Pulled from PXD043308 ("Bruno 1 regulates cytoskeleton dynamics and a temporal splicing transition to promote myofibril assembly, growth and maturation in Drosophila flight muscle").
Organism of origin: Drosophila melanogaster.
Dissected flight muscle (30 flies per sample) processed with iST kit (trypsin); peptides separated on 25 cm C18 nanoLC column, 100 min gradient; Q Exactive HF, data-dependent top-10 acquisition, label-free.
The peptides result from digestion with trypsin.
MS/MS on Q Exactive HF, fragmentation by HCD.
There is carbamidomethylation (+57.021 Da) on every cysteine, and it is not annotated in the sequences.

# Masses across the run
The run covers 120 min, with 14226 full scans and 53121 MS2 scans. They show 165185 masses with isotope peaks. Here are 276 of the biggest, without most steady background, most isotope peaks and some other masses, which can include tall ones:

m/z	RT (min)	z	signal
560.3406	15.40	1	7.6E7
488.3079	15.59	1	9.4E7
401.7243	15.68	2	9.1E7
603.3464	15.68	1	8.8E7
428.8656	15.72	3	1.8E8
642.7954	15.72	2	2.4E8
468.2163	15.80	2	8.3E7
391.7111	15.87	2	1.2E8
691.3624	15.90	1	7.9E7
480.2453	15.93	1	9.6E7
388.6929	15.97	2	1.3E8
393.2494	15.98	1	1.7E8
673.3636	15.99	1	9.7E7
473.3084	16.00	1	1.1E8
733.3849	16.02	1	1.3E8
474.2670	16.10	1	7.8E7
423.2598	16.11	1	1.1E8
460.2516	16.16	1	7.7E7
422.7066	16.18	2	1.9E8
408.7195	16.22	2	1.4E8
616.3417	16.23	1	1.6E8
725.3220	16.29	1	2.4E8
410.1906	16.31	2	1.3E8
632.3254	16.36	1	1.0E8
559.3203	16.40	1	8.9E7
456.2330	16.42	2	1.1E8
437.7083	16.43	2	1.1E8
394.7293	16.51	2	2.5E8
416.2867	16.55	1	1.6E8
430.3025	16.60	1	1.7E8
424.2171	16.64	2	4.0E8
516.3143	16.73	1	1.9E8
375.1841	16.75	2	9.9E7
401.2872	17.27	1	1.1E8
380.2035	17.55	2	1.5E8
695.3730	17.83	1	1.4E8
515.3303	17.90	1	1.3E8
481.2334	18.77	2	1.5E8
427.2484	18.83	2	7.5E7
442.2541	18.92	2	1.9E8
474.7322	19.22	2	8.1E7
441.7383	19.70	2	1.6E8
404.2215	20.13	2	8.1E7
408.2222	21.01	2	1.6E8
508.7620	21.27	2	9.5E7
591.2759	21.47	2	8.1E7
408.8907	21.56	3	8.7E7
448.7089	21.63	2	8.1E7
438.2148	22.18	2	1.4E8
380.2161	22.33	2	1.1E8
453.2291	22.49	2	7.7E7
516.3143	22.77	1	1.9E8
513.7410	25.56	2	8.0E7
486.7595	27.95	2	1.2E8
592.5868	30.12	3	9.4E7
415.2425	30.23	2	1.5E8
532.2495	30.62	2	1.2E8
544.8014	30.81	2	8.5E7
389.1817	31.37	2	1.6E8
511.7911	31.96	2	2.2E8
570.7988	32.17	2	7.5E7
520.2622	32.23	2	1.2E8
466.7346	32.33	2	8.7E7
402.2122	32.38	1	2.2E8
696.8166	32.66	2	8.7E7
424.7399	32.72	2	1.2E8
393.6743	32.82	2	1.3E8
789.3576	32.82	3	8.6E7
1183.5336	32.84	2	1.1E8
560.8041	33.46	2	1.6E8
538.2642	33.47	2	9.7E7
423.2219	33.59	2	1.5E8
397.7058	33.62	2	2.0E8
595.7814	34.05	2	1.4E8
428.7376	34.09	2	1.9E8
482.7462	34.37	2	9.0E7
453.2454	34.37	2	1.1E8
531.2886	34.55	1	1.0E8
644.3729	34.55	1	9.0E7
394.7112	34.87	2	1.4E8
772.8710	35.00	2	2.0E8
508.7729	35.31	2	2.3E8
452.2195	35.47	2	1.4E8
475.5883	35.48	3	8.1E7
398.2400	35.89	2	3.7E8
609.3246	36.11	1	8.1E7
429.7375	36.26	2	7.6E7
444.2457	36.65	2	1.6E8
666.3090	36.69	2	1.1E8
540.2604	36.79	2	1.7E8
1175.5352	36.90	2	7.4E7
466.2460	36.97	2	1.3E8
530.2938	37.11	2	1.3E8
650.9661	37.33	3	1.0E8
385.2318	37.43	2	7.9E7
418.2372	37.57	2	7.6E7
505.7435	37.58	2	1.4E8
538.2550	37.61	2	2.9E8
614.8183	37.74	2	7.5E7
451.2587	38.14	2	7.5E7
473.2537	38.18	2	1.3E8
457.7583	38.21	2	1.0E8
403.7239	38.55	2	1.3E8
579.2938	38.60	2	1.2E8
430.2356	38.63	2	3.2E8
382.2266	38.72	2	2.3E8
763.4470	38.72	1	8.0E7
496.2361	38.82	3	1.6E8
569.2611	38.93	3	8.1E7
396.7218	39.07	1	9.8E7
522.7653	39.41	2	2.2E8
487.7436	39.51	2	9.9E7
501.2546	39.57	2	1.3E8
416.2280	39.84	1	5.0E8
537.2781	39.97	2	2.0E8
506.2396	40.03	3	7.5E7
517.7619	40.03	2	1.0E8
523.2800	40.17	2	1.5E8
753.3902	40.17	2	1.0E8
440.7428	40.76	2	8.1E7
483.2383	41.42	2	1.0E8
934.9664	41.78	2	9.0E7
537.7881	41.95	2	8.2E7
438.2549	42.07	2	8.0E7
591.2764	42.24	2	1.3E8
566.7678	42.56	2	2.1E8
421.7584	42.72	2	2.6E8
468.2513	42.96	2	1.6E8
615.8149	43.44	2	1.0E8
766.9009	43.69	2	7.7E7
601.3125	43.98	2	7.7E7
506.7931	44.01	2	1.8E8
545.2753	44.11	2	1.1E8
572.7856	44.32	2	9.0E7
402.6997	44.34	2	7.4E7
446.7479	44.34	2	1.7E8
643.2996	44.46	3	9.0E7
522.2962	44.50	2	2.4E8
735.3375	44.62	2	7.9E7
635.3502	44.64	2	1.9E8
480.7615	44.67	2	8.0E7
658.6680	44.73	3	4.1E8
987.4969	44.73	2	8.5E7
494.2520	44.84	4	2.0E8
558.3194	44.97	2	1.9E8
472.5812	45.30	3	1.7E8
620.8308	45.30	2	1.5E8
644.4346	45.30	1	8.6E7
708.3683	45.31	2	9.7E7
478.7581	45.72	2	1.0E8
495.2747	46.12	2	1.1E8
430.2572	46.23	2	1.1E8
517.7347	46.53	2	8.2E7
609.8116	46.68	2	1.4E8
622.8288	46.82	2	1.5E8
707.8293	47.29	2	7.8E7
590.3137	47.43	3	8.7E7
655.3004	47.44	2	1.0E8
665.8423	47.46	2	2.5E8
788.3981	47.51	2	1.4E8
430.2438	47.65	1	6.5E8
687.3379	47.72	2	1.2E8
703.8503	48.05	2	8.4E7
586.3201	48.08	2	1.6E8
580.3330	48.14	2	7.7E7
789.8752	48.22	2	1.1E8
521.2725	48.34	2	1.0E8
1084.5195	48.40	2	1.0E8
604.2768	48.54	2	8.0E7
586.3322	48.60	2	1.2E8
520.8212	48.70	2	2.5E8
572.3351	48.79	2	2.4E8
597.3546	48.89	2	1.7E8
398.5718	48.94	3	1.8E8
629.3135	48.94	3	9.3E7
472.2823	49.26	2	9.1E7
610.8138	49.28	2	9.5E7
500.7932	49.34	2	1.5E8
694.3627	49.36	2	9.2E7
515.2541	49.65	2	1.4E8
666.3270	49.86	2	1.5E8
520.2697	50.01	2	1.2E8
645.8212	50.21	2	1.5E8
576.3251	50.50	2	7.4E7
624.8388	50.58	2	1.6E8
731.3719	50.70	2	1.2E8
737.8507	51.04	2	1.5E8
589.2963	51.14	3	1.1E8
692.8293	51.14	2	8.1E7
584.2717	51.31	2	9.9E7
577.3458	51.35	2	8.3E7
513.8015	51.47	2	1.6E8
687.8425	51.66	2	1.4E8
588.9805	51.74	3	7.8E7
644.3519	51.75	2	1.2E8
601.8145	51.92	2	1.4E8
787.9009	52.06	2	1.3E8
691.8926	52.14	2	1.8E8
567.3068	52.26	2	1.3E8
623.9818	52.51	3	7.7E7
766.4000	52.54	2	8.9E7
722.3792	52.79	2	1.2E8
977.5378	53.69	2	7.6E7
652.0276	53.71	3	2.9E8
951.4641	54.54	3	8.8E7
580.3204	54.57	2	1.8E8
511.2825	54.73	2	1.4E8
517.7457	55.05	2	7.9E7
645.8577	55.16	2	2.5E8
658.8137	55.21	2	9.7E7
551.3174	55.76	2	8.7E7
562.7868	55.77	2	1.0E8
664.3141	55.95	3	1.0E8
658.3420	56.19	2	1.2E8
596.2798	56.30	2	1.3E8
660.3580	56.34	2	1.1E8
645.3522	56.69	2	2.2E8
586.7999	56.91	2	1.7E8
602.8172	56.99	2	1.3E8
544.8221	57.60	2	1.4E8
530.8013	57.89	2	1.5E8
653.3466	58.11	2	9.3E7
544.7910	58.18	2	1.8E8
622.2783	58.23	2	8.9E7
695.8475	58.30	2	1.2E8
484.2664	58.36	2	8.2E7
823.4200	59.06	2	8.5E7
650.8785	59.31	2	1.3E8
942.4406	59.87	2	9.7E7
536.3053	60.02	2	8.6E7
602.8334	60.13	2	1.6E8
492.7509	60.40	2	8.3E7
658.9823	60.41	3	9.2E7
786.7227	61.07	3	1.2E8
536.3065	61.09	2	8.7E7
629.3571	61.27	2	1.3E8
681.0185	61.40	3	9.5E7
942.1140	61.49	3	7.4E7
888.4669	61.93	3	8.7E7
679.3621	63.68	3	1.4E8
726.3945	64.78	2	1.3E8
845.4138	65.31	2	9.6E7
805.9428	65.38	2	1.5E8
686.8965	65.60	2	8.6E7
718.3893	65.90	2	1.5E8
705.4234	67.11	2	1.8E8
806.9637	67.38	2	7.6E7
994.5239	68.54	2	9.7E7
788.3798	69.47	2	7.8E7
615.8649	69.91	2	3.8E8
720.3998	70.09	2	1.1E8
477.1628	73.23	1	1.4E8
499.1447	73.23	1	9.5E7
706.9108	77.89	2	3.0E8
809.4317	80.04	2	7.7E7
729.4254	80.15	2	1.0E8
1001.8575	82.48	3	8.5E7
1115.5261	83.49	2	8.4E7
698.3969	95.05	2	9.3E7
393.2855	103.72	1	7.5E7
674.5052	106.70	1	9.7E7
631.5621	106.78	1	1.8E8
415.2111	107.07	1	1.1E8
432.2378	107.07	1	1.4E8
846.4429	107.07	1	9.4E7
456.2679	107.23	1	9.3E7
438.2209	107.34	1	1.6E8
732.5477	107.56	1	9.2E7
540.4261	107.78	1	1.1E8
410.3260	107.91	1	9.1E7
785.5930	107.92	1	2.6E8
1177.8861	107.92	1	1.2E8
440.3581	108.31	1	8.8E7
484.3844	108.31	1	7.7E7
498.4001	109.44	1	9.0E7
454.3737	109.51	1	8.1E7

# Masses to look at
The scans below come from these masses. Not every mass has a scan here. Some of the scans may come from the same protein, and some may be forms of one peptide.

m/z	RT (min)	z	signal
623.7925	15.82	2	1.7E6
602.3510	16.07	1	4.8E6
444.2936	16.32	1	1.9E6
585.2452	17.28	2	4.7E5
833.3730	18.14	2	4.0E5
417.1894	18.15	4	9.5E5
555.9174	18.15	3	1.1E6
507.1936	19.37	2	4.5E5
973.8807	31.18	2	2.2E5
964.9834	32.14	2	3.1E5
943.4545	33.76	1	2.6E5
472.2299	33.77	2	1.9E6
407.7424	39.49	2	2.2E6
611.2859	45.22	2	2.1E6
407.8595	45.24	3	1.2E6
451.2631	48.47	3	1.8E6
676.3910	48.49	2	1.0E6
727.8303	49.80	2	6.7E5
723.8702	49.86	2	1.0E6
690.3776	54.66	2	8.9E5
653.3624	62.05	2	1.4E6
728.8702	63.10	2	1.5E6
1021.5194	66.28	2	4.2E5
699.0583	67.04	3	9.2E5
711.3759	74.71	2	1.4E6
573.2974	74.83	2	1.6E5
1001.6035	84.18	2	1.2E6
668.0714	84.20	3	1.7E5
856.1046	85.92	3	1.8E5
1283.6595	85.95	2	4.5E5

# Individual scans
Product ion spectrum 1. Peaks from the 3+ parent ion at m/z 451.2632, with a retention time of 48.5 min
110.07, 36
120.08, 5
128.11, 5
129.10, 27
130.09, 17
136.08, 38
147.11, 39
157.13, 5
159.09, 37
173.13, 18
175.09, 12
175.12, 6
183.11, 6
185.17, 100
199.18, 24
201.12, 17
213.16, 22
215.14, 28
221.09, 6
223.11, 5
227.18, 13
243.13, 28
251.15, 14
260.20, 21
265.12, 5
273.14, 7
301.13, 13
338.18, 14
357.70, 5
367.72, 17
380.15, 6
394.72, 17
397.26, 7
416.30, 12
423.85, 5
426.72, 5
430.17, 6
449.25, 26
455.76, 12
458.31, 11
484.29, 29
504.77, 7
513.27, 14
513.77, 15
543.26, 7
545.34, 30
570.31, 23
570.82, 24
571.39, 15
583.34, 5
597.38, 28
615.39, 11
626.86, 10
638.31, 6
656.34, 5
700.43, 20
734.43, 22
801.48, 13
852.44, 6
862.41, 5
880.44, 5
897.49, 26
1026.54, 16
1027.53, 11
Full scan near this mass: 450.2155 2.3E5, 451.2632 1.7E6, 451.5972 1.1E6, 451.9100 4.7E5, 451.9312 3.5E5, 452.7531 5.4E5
Fragment matches: 110.07 immonium H | 129.10 y1-H2O | 130.09 y1-NH3 | 136.08 immonium Y | 147.11 y1 | 173.13 internal LS-CO | 183.11 internal LS-H2O | 185.17 a2 | 199.18 internal LL-CO | 201.12 internal LS | 213.16 b2 | 215.14 internal LE-CO | 227.18 internal LL | 243.13 internal LE | 251.15 internal HL | 260.20 y2 | 273.14 internal YH-CO | 301.13 internal YH | 338.18 internal HLS | 367.72 y6^2+ | 397.26 y3 | 430.17 internal EYH | 449.25 y7^2+ | 484.29 y4 | 504.77 y8-H2O^2+ | 513.77 y8^2+ | 543.26 internal LEYH | 570.31 y9^2+ | 570.82 y9^2+ iso1 | 597.38 y5 | 626.86 y10^2+ | 734.43 y6 | 897.49 y7 | 1026.54 y8
Best match: VLLEYHLSHLK
Estimated confidence: 99%
Not ruled out: none close

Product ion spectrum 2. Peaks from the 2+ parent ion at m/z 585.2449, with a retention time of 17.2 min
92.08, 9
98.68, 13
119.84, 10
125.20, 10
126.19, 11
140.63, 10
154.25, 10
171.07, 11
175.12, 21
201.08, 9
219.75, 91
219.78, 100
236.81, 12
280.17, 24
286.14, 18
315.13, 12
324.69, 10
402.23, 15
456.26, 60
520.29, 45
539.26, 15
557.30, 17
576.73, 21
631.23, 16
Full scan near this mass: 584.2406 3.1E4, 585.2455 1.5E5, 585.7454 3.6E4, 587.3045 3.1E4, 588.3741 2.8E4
Fragment matches: 175.12 y1 | 539.26 y4 | 576.73 p-NH3^2+ | 631.23 b5
Best match: RDEDDYNSR
Estimated confidence: 50%
Not ruled out: something unlisted (50%)

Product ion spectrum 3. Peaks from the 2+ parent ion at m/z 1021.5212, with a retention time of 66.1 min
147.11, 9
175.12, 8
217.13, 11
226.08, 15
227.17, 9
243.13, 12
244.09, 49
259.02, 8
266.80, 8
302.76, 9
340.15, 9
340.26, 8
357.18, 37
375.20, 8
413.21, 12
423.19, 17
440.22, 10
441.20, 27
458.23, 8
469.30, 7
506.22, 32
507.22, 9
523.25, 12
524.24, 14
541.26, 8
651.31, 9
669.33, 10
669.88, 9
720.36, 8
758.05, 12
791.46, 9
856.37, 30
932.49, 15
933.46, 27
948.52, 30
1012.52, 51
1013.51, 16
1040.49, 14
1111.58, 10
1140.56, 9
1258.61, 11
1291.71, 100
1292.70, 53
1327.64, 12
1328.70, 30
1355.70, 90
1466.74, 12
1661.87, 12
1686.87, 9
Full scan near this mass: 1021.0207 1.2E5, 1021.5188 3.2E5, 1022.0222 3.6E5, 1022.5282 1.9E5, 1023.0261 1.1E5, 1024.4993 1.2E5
Fragment matches: 147.11 y1 | 226.08 b2-H2O | 244.09 b2 | 340.15 b3-NH3 | 357.18 b3 | 440.22 b4-H2O | 441.20 b4-NH3 | 458.23 b4 | 541.26 b5-H2O | 669.33 b6-H2O | 948.52 y9-CH4SO | 1012.52 y9 | 1013.51 b9-NH3 | 1111.58 y10 | 1258.61 b12-NH3 | 1291.71 y12-CH4SO | 1355.70 y12 | 1466.74 y13-NH3
Best match: QDLTTQPFVSASNFM(+15.99)IVK
Estimated confidence: 90%
Not ruled out: none close

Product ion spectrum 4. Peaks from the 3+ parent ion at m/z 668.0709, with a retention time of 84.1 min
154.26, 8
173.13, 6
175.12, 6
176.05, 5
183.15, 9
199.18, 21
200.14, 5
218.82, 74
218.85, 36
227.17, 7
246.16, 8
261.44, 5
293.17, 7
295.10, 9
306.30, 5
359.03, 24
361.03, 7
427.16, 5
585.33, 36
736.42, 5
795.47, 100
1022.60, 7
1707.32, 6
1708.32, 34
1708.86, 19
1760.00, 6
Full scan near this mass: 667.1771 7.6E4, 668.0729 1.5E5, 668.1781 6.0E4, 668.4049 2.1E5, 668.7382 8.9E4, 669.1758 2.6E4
Fragment matches: 175.12 y1 | 199.18 a2 | 227.17 b2 | 246.16 y2 | 293.17 y5^2+ | 585.33 y5 | 736.42 b7-H2O | 795.47 y7 | 1022.60 y9
Best match: ILEPTLSILNLPLPIEAR
Estimated confidence: 90%
Not ruled out: none close

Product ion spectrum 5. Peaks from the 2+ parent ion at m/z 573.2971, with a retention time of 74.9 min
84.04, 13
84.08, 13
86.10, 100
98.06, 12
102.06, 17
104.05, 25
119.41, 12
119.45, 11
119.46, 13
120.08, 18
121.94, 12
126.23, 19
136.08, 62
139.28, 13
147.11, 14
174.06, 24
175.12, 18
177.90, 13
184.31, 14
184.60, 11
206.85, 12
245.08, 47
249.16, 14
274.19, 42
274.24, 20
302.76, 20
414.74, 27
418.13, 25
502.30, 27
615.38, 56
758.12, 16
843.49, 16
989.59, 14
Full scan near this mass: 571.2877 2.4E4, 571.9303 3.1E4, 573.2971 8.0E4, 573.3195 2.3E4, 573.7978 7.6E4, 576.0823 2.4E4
Fragment matches: 84.04 immonium E-H2O | 86.10 immonium L/I | 102.06 immonium E | 104.05 immonium M | 174.06 b1 | 175.12 y1 | 245.08 internal ED | 274.19 y2 | 418.13 b3 | 502.30 y4 | 615.38 y5 | 843.49 y7
Best match: (+42.01)-MEDLLVEVR
Estimated confidence: 99%
Not ruled out: none close

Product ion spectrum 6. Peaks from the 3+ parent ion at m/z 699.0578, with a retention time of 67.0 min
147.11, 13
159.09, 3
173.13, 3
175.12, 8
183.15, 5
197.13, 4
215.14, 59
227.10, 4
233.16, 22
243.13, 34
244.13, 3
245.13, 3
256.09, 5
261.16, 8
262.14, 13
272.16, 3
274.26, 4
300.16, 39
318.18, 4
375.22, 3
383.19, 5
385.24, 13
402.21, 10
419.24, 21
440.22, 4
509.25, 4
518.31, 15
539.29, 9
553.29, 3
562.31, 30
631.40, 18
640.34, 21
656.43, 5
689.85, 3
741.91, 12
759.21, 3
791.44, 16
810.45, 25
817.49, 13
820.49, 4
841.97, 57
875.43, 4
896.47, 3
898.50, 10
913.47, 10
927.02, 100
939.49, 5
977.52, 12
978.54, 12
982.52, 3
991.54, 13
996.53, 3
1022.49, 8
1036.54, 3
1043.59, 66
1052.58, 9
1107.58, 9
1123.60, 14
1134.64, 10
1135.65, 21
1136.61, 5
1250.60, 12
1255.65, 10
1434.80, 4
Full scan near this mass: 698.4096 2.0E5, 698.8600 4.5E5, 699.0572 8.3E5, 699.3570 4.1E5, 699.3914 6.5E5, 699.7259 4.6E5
Fragment matches: 175.12 y1 | 197.13 internal VP | 215.14 a2 | 227.10 internal PE | 243.13 b2 | 245.13 internal PF | 272.16 a3 | 300.16 b3 | 385.24 internal LTVA | 402.21 y3-NH3 | 419.24 y3 | 518.31 y4 | 631.40 y5 | 741.91 y13^2+ | 791.44 y14^2+ | 817.49 y7 | 841.97 y15^2+ | 898.50 y16^2+ | 927.02 y17^2+ | 982.52 y18-H2O^2+ | 991.54 y18^2+ | 1043.59 y9 | 1052.58 b10 | 1255.65 y11
Best match: LEGLTVARPDPESVLVPFR
Estimated confidence: 99%
Not ruled out: none close

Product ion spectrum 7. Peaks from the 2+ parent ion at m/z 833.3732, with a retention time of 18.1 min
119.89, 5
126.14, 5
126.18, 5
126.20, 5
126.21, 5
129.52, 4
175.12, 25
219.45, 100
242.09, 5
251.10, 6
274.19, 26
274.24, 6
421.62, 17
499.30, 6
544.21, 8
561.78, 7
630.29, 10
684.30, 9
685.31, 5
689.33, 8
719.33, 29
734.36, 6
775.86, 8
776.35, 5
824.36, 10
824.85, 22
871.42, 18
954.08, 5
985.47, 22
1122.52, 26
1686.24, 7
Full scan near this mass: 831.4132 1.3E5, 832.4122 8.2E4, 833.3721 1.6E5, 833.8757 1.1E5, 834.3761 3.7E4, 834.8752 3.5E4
Fragment matches: 175.12 y1 | 251.10 a2 | 274.19 y2 | 544.21 b4 | 561.78 y9^2+ | 630.29 y10^2+ | 685.31 y11-H2O^2+ | 734.36 y6 | 775.86 y12^2+ | 824.36 p-H2O^2+ | 824.85 p-NH3^2+ | 871.42 y7 | 985.47 y8 | 1122.52 y9
Best match: DYQHHNHTTEEVR
Estimated confidence: 99%
Not ruled out: none close

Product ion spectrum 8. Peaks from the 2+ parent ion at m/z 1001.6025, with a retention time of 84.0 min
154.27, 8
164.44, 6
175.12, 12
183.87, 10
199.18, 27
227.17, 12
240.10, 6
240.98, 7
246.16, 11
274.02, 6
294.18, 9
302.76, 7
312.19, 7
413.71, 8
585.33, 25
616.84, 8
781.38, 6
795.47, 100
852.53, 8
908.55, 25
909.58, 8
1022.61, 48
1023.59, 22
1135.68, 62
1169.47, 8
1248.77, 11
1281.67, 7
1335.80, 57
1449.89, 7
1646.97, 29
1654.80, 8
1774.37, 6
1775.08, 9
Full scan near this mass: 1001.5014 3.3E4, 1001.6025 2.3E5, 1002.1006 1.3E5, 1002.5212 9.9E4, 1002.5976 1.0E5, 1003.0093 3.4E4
The same neutral mass as scan 4, at another charge and at about the same time. The peaks in common include that scan's b2, y1, y2, y5, y7 and y9.
Fragment matches: 175.12 y1 | 199.18 a2 | 227.17 b2 | 246.16 y2 | 585.33 y5 | 795.47 y7 | 908.55 y8 | 1022.61 y9 | 1135.68 y10 | 1248.77 y11 | 1335.80 y12 | 1646.97 y15
Best match: ILEPTLSILNLPLPIEAR
Estimated confidence: 99%
Not ruled out: none close

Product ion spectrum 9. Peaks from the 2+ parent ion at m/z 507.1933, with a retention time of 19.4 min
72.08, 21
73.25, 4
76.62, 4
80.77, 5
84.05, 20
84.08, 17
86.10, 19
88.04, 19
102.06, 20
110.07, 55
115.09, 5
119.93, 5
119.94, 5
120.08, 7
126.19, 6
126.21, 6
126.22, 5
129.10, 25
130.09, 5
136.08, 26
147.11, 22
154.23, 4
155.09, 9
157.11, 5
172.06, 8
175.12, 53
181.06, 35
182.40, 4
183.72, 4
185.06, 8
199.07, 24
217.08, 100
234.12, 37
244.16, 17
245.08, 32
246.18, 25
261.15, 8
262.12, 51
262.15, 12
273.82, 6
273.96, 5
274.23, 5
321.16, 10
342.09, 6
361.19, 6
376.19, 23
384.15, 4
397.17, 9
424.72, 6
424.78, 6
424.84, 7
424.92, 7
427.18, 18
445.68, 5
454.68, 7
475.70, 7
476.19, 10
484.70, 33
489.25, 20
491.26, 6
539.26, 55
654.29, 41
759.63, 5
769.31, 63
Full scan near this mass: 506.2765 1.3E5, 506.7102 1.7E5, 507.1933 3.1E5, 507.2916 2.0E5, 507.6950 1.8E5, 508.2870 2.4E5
Fragment matches: 84.05 immonium E-H2O | 88.04 a1 | 102.06 immonium E | 136.08 immonium Y | 157.11 y1-H2O | 175.12 y1 | 217.08 a2 | 245.08 b2 | 262.15 y2 | 342.09 b3-H2O | 376.19 y3 | 539.26 y4 | 654.29 y5 | 769.31 y6
Best match: DEDDYNSR
Estimated confidence: 99%
Not ruled out: none close

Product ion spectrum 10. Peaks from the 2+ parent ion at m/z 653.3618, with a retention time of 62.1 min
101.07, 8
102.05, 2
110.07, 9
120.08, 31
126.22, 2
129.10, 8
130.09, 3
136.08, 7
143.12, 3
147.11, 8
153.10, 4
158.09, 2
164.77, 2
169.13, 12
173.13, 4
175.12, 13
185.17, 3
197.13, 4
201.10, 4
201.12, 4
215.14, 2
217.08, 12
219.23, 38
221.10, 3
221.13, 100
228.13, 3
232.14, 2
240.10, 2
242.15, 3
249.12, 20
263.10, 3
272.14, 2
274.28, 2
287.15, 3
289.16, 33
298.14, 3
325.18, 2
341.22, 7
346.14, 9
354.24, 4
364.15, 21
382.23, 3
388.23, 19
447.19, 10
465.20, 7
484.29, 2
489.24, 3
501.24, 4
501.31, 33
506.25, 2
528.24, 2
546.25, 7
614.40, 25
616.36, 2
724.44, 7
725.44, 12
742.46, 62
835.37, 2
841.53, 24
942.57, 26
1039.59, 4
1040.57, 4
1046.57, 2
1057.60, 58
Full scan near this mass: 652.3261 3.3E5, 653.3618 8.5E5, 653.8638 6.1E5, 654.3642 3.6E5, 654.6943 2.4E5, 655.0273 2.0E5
Fragment matches: 101.07 immonium Q | 120.08 immonium F | 158.09 y1-NH3 | 173.13 internal TV-CO | 175.12 y1 | 201.12 internal TV | 217.08 internal DT | 221.13 a2 | 228.13 internal VQ | 232.14 y2 | 242.15 internal QI | 249.12 b2 | 263.10 internal FD | 272.14 y3-NH3 | 289.16 y3 | 341.22 internal VQI | 346.14 b3-H2O | 364.15 b3 | 388.23 y4 | 447.19 b4-H2O | 465.20 b4 | 484.29 y5-NH3 | 501.31 y5 | 546.25 b5-H2O | 614.40 y6 | 725.44 y7-NH3 | 742.46 y7 | 841.53 y8 | 942.57 y9 | 1039.59 y10-H2O | 1040.57 y10-NH3 | 1057.60 y10
Best match: TFDTVQILVGGR
Estimated confidence: 99%
Not ruled out: none close

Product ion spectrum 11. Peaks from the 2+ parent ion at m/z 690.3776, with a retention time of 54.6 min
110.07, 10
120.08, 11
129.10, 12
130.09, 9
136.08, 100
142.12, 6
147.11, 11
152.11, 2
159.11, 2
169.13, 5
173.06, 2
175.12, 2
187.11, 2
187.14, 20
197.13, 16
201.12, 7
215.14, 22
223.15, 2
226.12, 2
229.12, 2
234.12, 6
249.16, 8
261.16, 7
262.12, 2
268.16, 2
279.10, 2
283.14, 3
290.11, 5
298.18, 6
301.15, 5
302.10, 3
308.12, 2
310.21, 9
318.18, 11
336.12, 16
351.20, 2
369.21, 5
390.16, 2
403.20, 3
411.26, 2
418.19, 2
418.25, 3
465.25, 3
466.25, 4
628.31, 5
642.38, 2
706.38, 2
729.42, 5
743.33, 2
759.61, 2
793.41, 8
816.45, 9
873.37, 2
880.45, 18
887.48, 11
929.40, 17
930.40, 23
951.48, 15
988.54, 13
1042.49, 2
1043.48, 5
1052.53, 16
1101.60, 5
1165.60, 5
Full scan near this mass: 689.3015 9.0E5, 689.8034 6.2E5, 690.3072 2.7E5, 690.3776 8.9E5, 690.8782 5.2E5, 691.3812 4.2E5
Fragment matches: 129.10 y1-H2O | 130.09 y1-NH3 | 147.11 y1 | 187.14 a2 | 197.13 b2-H2O | 215.14 b2 | 310.21 b3-H2O | 411.26 b4-H2O | 642.38 y6-CH4SO | 706.38 y6 | 729.42 y7-CH4SO | 793.41 y7 | 816.45 y8-CH4SO | 880.45 y8 | 887.48 y9-CH4SO | 951.48 y9 | 1052.53 y10 | 1165.60 y11
Best match: LTLTASSGEM(+15.99)LIK
Estimated confidence: 99%
Not ruled out: none close
Probably mixed in: GDYIGEDYFGNK, 2+, precursor 689.30. Ions: 173.06 b2 | 261.16 y2 | 318.18 y3 | 336.12 b3 | 465.25 y4 | 628.31 y5 | 743.33 y6 | 929.40 y8

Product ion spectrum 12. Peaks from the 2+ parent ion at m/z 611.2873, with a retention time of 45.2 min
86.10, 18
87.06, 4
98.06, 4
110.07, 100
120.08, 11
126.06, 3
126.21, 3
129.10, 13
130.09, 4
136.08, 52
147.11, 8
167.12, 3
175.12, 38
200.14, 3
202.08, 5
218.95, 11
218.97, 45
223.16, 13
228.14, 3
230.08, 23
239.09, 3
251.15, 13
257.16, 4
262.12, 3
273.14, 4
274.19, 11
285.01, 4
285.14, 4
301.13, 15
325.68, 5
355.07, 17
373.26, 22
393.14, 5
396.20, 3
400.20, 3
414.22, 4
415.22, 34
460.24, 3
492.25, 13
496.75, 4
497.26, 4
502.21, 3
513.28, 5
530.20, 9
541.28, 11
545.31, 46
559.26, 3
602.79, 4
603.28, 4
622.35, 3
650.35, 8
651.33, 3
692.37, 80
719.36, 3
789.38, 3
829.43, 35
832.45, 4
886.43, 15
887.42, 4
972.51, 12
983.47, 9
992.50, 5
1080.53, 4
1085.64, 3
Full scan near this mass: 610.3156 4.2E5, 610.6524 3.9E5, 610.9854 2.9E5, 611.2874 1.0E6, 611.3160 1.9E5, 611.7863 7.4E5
Fragment matches: 87.06 a1 | 110.07 immonium H | 120.08 immonium F | 136.08 immonium Y | 175.12 y1 | 202.08 a2 | 230.08 b2 | 257.16 y2-NH3 | 273.14 internal YH-CO | 274.19 y2 | 285.14 internal HF | 301.13 internal YH | 373.26 y3 | 393.14 b3 | 415.22 y7^2+ | 496.75 y8^2+ | 502.21 a4 | 530.20 b4 | 545.31 y5 | 692.37 y6 | 829.43 y7 | 992.50 y8
Best match: NDYHFGDVVR
Estimated confidence: 99%
Not ruled out: none close

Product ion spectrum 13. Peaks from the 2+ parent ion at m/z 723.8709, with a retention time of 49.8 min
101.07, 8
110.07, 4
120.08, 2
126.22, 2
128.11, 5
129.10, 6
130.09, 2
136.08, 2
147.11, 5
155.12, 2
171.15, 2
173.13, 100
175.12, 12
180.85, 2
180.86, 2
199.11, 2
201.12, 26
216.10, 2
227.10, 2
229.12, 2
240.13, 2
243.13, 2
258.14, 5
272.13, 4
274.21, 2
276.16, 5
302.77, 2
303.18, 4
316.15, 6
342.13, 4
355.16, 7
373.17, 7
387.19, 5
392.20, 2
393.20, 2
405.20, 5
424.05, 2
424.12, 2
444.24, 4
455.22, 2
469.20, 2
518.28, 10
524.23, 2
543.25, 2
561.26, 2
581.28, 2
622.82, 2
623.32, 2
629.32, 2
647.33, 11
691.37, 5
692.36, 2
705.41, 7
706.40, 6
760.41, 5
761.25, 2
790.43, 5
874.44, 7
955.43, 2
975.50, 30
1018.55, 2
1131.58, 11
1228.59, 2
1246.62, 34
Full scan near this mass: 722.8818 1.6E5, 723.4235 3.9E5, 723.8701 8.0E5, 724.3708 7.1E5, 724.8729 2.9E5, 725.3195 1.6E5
Fragment matches: 129.10 y1-H2O | 130.09 y1-NH3 | 147.11 y1 | 173.13 a2 | 201.12 b2 | 216.10 internal TN | 243.13 internal IE | 258.14 y2-H2O | 272.13 internal VDG | 276.16 y2 | 316.15 b3 | 355.16 b4-H2O | 373.17 b4 | 387.19 y3-H2O | 405.20 y3 | 518.28 y4 | 629.32 y5-H2O | 647.33 y5 | 760.41 y6 | 975.50 y8 | 1131.58 y10 | 1228.59 y11-H2O | 1246.62 y11
Best match: TVDGVTNIELEEK
Estimated confidence: 99%
Not ruled out: none close

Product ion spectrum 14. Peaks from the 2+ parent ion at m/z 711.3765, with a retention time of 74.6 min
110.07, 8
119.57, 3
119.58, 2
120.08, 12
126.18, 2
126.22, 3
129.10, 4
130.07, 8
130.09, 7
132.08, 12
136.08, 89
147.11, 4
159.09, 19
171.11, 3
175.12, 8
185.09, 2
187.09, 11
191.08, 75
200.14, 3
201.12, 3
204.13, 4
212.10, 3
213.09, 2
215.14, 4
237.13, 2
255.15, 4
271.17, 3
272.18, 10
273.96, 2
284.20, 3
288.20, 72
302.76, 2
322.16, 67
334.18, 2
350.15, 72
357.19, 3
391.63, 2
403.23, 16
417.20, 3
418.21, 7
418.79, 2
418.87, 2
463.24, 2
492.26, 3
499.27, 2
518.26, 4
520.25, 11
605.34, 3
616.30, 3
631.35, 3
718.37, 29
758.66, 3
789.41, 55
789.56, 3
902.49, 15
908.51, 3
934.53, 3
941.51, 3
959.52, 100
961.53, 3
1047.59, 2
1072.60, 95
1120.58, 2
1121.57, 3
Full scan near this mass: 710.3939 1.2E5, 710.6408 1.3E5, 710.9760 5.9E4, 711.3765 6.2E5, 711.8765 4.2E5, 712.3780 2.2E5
Fragment matches: 136.08 immonium Y | 159.09 immonium W | 171.11 internal LG | 175.12 y1 | 201.12 internal SL | 271.17 y2-NH3 | 284.20 internal LGL | 288.20 y2 | 322.16 a2 | 350.15 b2 | 357.19 internal WLG | 403.23 y3 | 463.24 b3 | 492.26 a4 | 518.26 y4 | 520.25 b4 | 631.35 y5 | 718.37 y6 | 789.41 y7 | 902.49 y8 | 941.51 y9-H2O | 959.52 y9 | 1072.60 y10
Best match: YWLGLASLDDLR
Estimated confidence: 99%
Not ruled out: none close

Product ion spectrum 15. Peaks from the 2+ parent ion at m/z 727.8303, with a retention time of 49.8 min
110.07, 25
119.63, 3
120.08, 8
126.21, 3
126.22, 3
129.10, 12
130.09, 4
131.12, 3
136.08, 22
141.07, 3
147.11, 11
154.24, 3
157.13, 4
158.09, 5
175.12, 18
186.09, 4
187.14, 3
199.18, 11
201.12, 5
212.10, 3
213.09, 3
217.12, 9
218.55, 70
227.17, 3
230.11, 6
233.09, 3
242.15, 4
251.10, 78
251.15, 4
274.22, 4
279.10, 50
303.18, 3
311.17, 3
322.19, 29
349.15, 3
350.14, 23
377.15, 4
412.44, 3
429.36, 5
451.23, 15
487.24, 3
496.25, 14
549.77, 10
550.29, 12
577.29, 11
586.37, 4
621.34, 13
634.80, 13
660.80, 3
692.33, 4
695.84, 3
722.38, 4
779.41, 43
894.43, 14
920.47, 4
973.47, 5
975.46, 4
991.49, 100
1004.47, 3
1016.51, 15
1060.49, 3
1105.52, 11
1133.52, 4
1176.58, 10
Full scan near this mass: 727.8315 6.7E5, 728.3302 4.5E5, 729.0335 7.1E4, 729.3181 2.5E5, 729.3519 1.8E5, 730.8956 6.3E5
Fragment matches: 120.08 immonium F | 136.08 immonium Y | 158.09 y1-NH3 | 175.12 y1 | 186.09 internal AN | 212.10 internal NP | 213.09 internal PD | 230.11 internal GTA | 251.10 a2 | 279.10 b2 | 322.19 y2 | 350.14 b3 | 451.23 y3 | 487.24 y9-H2O^2+ | 496.25 y9^2+ | 550.29 y4 | 621.34 y5 | 722.38 y6 | 779.41 y7 | 894.43 y8 | 973.47 y9-H2O | 991.49 y9 | 1105.52 y10 | 1176.58 y11
Best match: DYANPDGTAVEFR
Estimated confidence: 99%
Not ruled out: none close

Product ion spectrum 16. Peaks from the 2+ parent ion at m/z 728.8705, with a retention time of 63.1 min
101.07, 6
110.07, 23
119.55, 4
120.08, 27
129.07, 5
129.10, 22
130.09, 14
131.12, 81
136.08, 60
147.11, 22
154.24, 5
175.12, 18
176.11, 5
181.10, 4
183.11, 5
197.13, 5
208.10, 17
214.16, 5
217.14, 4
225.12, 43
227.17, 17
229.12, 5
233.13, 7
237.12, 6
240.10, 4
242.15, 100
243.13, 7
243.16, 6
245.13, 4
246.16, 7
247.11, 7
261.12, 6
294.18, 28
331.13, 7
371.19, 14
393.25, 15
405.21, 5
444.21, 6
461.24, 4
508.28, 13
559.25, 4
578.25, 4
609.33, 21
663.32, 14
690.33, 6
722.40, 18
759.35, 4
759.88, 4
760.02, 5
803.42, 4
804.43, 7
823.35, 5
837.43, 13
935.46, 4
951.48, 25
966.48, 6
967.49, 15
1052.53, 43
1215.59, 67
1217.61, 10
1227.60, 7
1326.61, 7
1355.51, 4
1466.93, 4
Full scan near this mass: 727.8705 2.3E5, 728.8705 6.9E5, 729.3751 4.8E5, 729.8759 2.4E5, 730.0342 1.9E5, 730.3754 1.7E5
Fragment matches: 101.07 immonium Q | 120.08 immonium F | 129.10 y1-H2O | 130.09 y1-NH3 | 136.08 immonium Y | 147.11 y1 | 214.16 a2 | 225.12 b2-NH3 | 229.12 internal DL | 242.15 b2 | 294.18 y2 | 331.13 internal TND | 393.25 y3 | 405.21 b3 | 444.21 internal TNDL | 508.28 y4 | 609.33 y5 | 663.32 y11-H2O^2+ | 722.40 y6 | 837.43 y7 | 951.48 y8 | 1052.53 y9 | 1215.59 y10 | 1326.61 y11-NH3
Best match: LQYTNDLTDVFK
Estimated confidence: 99%
Not ruled out: none close

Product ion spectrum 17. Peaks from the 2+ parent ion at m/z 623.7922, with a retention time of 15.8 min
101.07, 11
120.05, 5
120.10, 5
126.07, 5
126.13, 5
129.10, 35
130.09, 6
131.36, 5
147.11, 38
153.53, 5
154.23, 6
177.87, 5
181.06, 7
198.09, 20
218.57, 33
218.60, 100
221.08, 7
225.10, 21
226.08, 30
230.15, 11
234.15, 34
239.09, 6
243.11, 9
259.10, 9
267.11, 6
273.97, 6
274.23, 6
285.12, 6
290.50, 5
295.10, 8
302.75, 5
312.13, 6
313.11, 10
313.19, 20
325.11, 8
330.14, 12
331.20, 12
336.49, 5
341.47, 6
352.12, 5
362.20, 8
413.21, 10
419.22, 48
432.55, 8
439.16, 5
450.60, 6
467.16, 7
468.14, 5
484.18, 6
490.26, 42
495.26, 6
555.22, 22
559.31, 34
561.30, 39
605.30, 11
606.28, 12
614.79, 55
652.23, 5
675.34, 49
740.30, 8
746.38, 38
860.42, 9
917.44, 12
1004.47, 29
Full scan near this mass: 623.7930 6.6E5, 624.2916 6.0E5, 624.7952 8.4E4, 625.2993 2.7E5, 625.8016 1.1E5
Fragment matches: 101.07 a1 | 129.10 y1-H2O | 130.09 y1-NH3 | 147.11 y1 | 225.10 b2-H2O | 226.08 b2-NH3 | 234.15 y2 | 243.11 b2 | 259.10 internal NSG | 312.13 b3-H2O | 313.11 b3-NH3 | 330.14 b3 | 362.20 y4 | 419.22 y5 | 484.18 b5-NH3 | 490.26 y6 | 555.22 b6-NH3 | 561.30 y7 | 614.79 p-H2O^2+ | 675.34 y8 | 740.30 b8-NH3 | 746.38 y9 | 860.42 y10 | 917.44 y11 | 1004.47 y12
Best match: QNSGNANAAGGASK
Estimated confidence: 99%
Not ruled out: none close

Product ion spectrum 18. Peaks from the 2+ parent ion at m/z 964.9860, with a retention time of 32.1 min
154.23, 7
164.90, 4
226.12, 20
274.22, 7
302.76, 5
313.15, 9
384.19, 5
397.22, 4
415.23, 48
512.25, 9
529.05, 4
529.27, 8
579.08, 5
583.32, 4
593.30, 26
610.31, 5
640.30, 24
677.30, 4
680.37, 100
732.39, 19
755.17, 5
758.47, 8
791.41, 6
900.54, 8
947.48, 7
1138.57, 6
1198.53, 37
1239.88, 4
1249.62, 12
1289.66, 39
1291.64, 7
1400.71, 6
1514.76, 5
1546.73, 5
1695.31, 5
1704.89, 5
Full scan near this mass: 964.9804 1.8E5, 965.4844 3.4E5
Fragment matches: 226.12 b2 | 313.15 b3 | 384.19 b4 | 397.22 y4-H2O | 415.23 y4 | 512.25 b5 | 583.32 y6 | 640.30 b6 | 680.37 y7 | 791.41 y8-NH3 | 1249.62 b11 | 1289.66 y12 | 1400.71 y13-NH3 | 1514.76 b14
Best match: PQSAQQPQQQQPPAPGNK
Estimated confidence: 90%
Not ruled out: none close

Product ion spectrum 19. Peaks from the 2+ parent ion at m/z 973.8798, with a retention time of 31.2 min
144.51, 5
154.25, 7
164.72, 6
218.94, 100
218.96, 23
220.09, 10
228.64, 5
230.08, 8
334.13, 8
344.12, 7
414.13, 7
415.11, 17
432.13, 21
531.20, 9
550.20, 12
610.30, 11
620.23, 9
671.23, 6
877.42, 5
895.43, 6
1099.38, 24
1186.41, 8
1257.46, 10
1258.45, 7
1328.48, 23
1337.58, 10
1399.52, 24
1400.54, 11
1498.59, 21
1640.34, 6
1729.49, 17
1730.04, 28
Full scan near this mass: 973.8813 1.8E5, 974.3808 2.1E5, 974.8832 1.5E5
Fragment matches: 220.09 y2 | 334.13 y3 | 344.12 internal DNN | 432.13 y4-NH3 | 531.20 y5-NH3 | 550.20 b10^2+ | 620.23 b12-H2O^2+ | 671.23 b6 | 1099.38 b10 | 1186.41 b11 | 1257.46 b12 | 1328.48 b13 | 1399.52 b14 | 1498.59 b15
Best match: HSNGCDENNASAAAVDNNS
Estimated confidence: 99%
Not ruled out: none close

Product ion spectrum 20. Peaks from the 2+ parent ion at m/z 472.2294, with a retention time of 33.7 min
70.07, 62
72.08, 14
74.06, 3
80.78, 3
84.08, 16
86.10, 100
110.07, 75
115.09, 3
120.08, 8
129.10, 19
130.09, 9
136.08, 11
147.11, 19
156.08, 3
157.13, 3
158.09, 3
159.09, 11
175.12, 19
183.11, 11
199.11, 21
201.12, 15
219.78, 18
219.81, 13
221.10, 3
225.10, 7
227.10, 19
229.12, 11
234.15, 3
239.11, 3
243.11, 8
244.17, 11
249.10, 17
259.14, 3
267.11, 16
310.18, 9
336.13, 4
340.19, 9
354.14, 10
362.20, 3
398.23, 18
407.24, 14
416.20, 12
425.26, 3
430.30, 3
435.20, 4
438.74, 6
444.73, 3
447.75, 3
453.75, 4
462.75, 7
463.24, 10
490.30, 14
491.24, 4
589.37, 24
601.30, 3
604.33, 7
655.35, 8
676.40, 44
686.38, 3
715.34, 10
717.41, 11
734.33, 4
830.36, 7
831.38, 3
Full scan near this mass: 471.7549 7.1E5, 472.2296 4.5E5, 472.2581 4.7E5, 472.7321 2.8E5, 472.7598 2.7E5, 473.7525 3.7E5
Fragment matches: 84.08 immonium K-NH3 | 86.10 immonium L/I | 129.10 y1-H2O | 130.09 y1-NH3 | 136.08 immonium Y | 147.11 y1 | 201.12 a2 | 229.12 b2 | 243.11 internal NGA | 310.18 y2 | 601.30 y5 | 715.34 y6 | 830.36 y7
Best match: LDNGAYYK
Estimated confidence: 99%
Not ruled out: none close

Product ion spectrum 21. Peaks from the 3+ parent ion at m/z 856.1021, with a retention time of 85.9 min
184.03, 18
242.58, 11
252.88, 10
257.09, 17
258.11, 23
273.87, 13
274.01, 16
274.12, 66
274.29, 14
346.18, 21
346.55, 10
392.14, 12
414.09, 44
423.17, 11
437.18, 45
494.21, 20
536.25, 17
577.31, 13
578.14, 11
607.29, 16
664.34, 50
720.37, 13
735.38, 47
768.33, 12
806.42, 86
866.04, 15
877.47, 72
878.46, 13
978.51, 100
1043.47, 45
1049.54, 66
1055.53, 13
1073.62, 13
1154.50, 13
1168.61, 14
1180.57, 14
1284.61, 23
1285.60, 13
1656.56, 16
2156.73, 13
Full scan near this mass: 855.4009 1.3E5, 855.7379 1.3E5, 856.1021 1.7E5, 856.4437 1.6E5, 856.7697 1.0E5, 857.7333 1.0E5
Fragment matches: 768.33 y6 | 1043.47 y8 | 1055.53 b10 | 1154.50 y9-NH3 | 1168.61 b11 | 1284.61 y10
Best match: WTLEGPLGSNIILQFQDFETEK as its M+1 isotope
Estimated confidence: 60%
Not ruled out: something unlisted (40%)

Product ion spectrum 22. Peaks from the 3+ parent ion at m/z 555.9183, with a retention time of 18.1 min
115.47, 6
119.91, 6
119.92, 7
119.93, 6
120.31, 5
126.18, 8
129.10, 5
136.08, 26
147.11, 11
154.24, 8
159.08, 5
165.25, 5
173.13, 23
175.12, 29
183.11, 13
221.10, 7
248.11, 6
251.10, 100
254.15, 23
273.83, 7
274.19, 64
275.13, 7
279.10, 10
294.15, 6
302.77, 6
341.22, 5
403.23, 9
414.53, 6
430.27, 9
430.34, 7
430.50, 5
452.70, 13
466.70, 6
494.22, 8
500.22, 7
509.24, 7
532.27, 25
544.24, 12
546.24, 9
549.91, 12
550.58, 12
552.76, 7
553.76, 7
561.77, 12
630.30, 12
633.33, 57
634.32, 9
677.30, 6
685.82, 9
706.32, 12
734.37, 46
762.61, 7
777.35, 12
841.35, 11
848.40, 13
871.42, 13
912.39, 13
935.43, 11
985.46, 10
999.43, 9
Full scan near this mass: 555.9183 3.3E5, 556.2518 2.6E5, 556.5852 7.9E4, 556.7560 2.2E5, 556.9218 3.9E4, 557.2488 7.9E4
The same neutral mass as scan 7, in a different charge state and at about the same time. Shared peaks include scan 7's y1, y2, y6, y7, y8, y9^2+ and y10^2+.
Fragment matches: 136.08 immonium Y | 175.12 y1 | 251.10 a2 | 274.19 y2 | 275.13 internal HH | 279.10 b2 | 403.23 y3 | 532.27 y4 | 549.91 p-H2O^3+ | 552.76 y9-H2O^2+ | 561.77 y9^2+ | 630.30 y10^2+ | 633.33 y5 | 685.82 y11-NH3^2+ | 734.37 y6 | 871.42 y7 | 985.46 y8
Best match: DYQHHNHTTEEVR
Estimated confidence: 99%
Not ruled out: none close

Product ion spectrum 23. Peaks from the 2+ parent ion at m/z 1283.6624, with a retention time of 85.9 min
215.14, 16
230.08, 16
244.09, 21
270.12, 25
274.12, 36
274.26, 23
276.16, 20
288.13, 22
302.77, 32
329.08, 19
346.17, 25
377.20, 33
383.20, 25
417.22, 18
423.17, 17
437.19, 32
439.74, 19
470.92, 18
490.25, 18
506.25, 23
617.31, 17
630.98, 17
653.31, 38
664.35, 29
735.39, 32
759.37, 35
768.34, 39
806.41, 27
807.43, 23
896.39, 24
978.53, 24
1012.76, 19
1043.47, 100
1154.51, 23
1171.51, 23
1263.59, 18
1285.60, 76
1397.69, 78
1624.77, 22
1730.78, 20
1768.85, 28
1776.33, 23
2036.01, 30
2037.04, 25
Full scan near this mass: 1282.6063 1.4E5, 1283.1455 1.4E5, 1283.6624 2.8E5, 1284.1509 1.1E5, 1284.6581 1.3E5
Fragment matches: 244.09 internal QD | 270.12 b2-H2O | 276.16 y2 | 288.13 b2 | 377.20 y3 | 383.20 b3-H2O | 506.25 y4 | 653.31 y5 | 768.34 y6 | 896.39 y7 | 1043.47 y8 | 1154.51 y9-NH3 | 1171.51 y9 | 1397.69 y11 | 1768.85 y15 | 2036.01 y18
Best match: WTLEGPLGSNIILQFQDFETEK as its M+1 isotope
Estimated confidence: 90%
Not ruled out: none close

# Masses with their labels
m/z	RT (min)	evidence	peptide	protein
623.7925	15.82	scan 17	QNSGNANAAGGASK	Fmr1
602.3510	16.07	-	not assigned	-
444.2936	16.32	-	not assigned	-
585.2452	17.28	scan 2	RDEDDYNSR (uncertain)	Fmr1, if the peptide is right
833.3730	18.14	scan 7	DYQHHNHTTEEVR	Fmr1
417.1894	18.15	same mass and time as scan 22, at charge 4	DYQHHNHTTEEVR	Fmr1
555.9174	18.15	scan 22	DYQHHNHTTEEVR	Fmr1
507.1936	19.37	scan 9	DEDDYNSR	Fmr1
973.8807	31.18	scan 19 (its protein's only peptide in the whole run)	HSNGCDENNASAAAVDNNS	Dpy-30L1 (rests on one peptide)
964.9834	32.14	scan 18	PQSAQQPQQQQPPAPGNK	Fmr1
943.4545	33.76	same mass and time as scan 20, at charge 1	LDNGAYYK	Fmr1
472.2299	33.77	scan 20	LDNGAYYK	Fmr1
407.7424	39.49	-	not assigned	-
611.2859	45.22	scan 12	NDYHFGDVVR	uif
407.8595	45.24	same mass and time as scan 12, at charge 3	NDYHFGDVVR	uif
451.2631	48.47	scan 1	VLLEYHLSHLK	Fmr1
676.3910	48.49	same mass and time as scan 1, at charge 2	VLLEYHLSHLK	Fmr1
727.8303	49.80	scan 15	DYANPDGTAVEFR	uif
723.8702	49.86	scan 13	TVDGVTNIELEEK	Fmr1
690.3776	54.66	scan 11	LTLTASSGEM(+15.99)LIK	uif
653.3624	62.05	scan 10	TFDTVQILVGGR	uif
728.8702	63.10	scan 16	LQYTNDLTDVFK	uif
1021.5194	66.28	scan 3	QDLTTQPFVSASNFM(+15.99)IVK	uif
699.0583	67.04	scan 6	LEGLTVARPDPESVLVPFR	uif
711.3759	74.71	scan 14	YWLGLASLDDLR	uif
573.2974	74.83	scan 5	(+42.01)-MEDLLVEVR	Fmr1
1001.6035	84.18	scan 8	ILEPTLSILNLPLPIEAR	uif
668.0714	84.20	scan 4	ILEPTLSILNLPLPIEAR	uif
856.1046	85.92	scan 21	WTLEGPLGSNIILQFQDFETEK as its M+1 isotope (uncertain)	uif, if the peptide is right
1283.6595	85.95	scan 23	WTLEGPLGSNIILQFQDFETEK as its M+1 isotope	uif

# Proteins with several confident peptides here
- Scans 1, 5, 7, 9, 13, 17, 18, 20 and 22: 8 peptides of Fragile X messenger ribonucleoprotein 1 homolog (Fmr1, Q9NFU0). These scans cover residues 1-17, 249-261, 357-367, 452-459, 514-526, 573-590 and 601-614 of its 684 residues. Scan 2 may belong here too.
- Scans 3, 4, 6, 8, 10, 11, 12, 14, 15, 16 and 23: 10 peptides of Uninflatable, isoform C (uif, E1JHA6). These scans cover residues 100-111, 238-271, 286-303, 520-532, 913-955, 1067-1076 and 1119-1137 of its 3589 residues. Scan 21 may belong here too.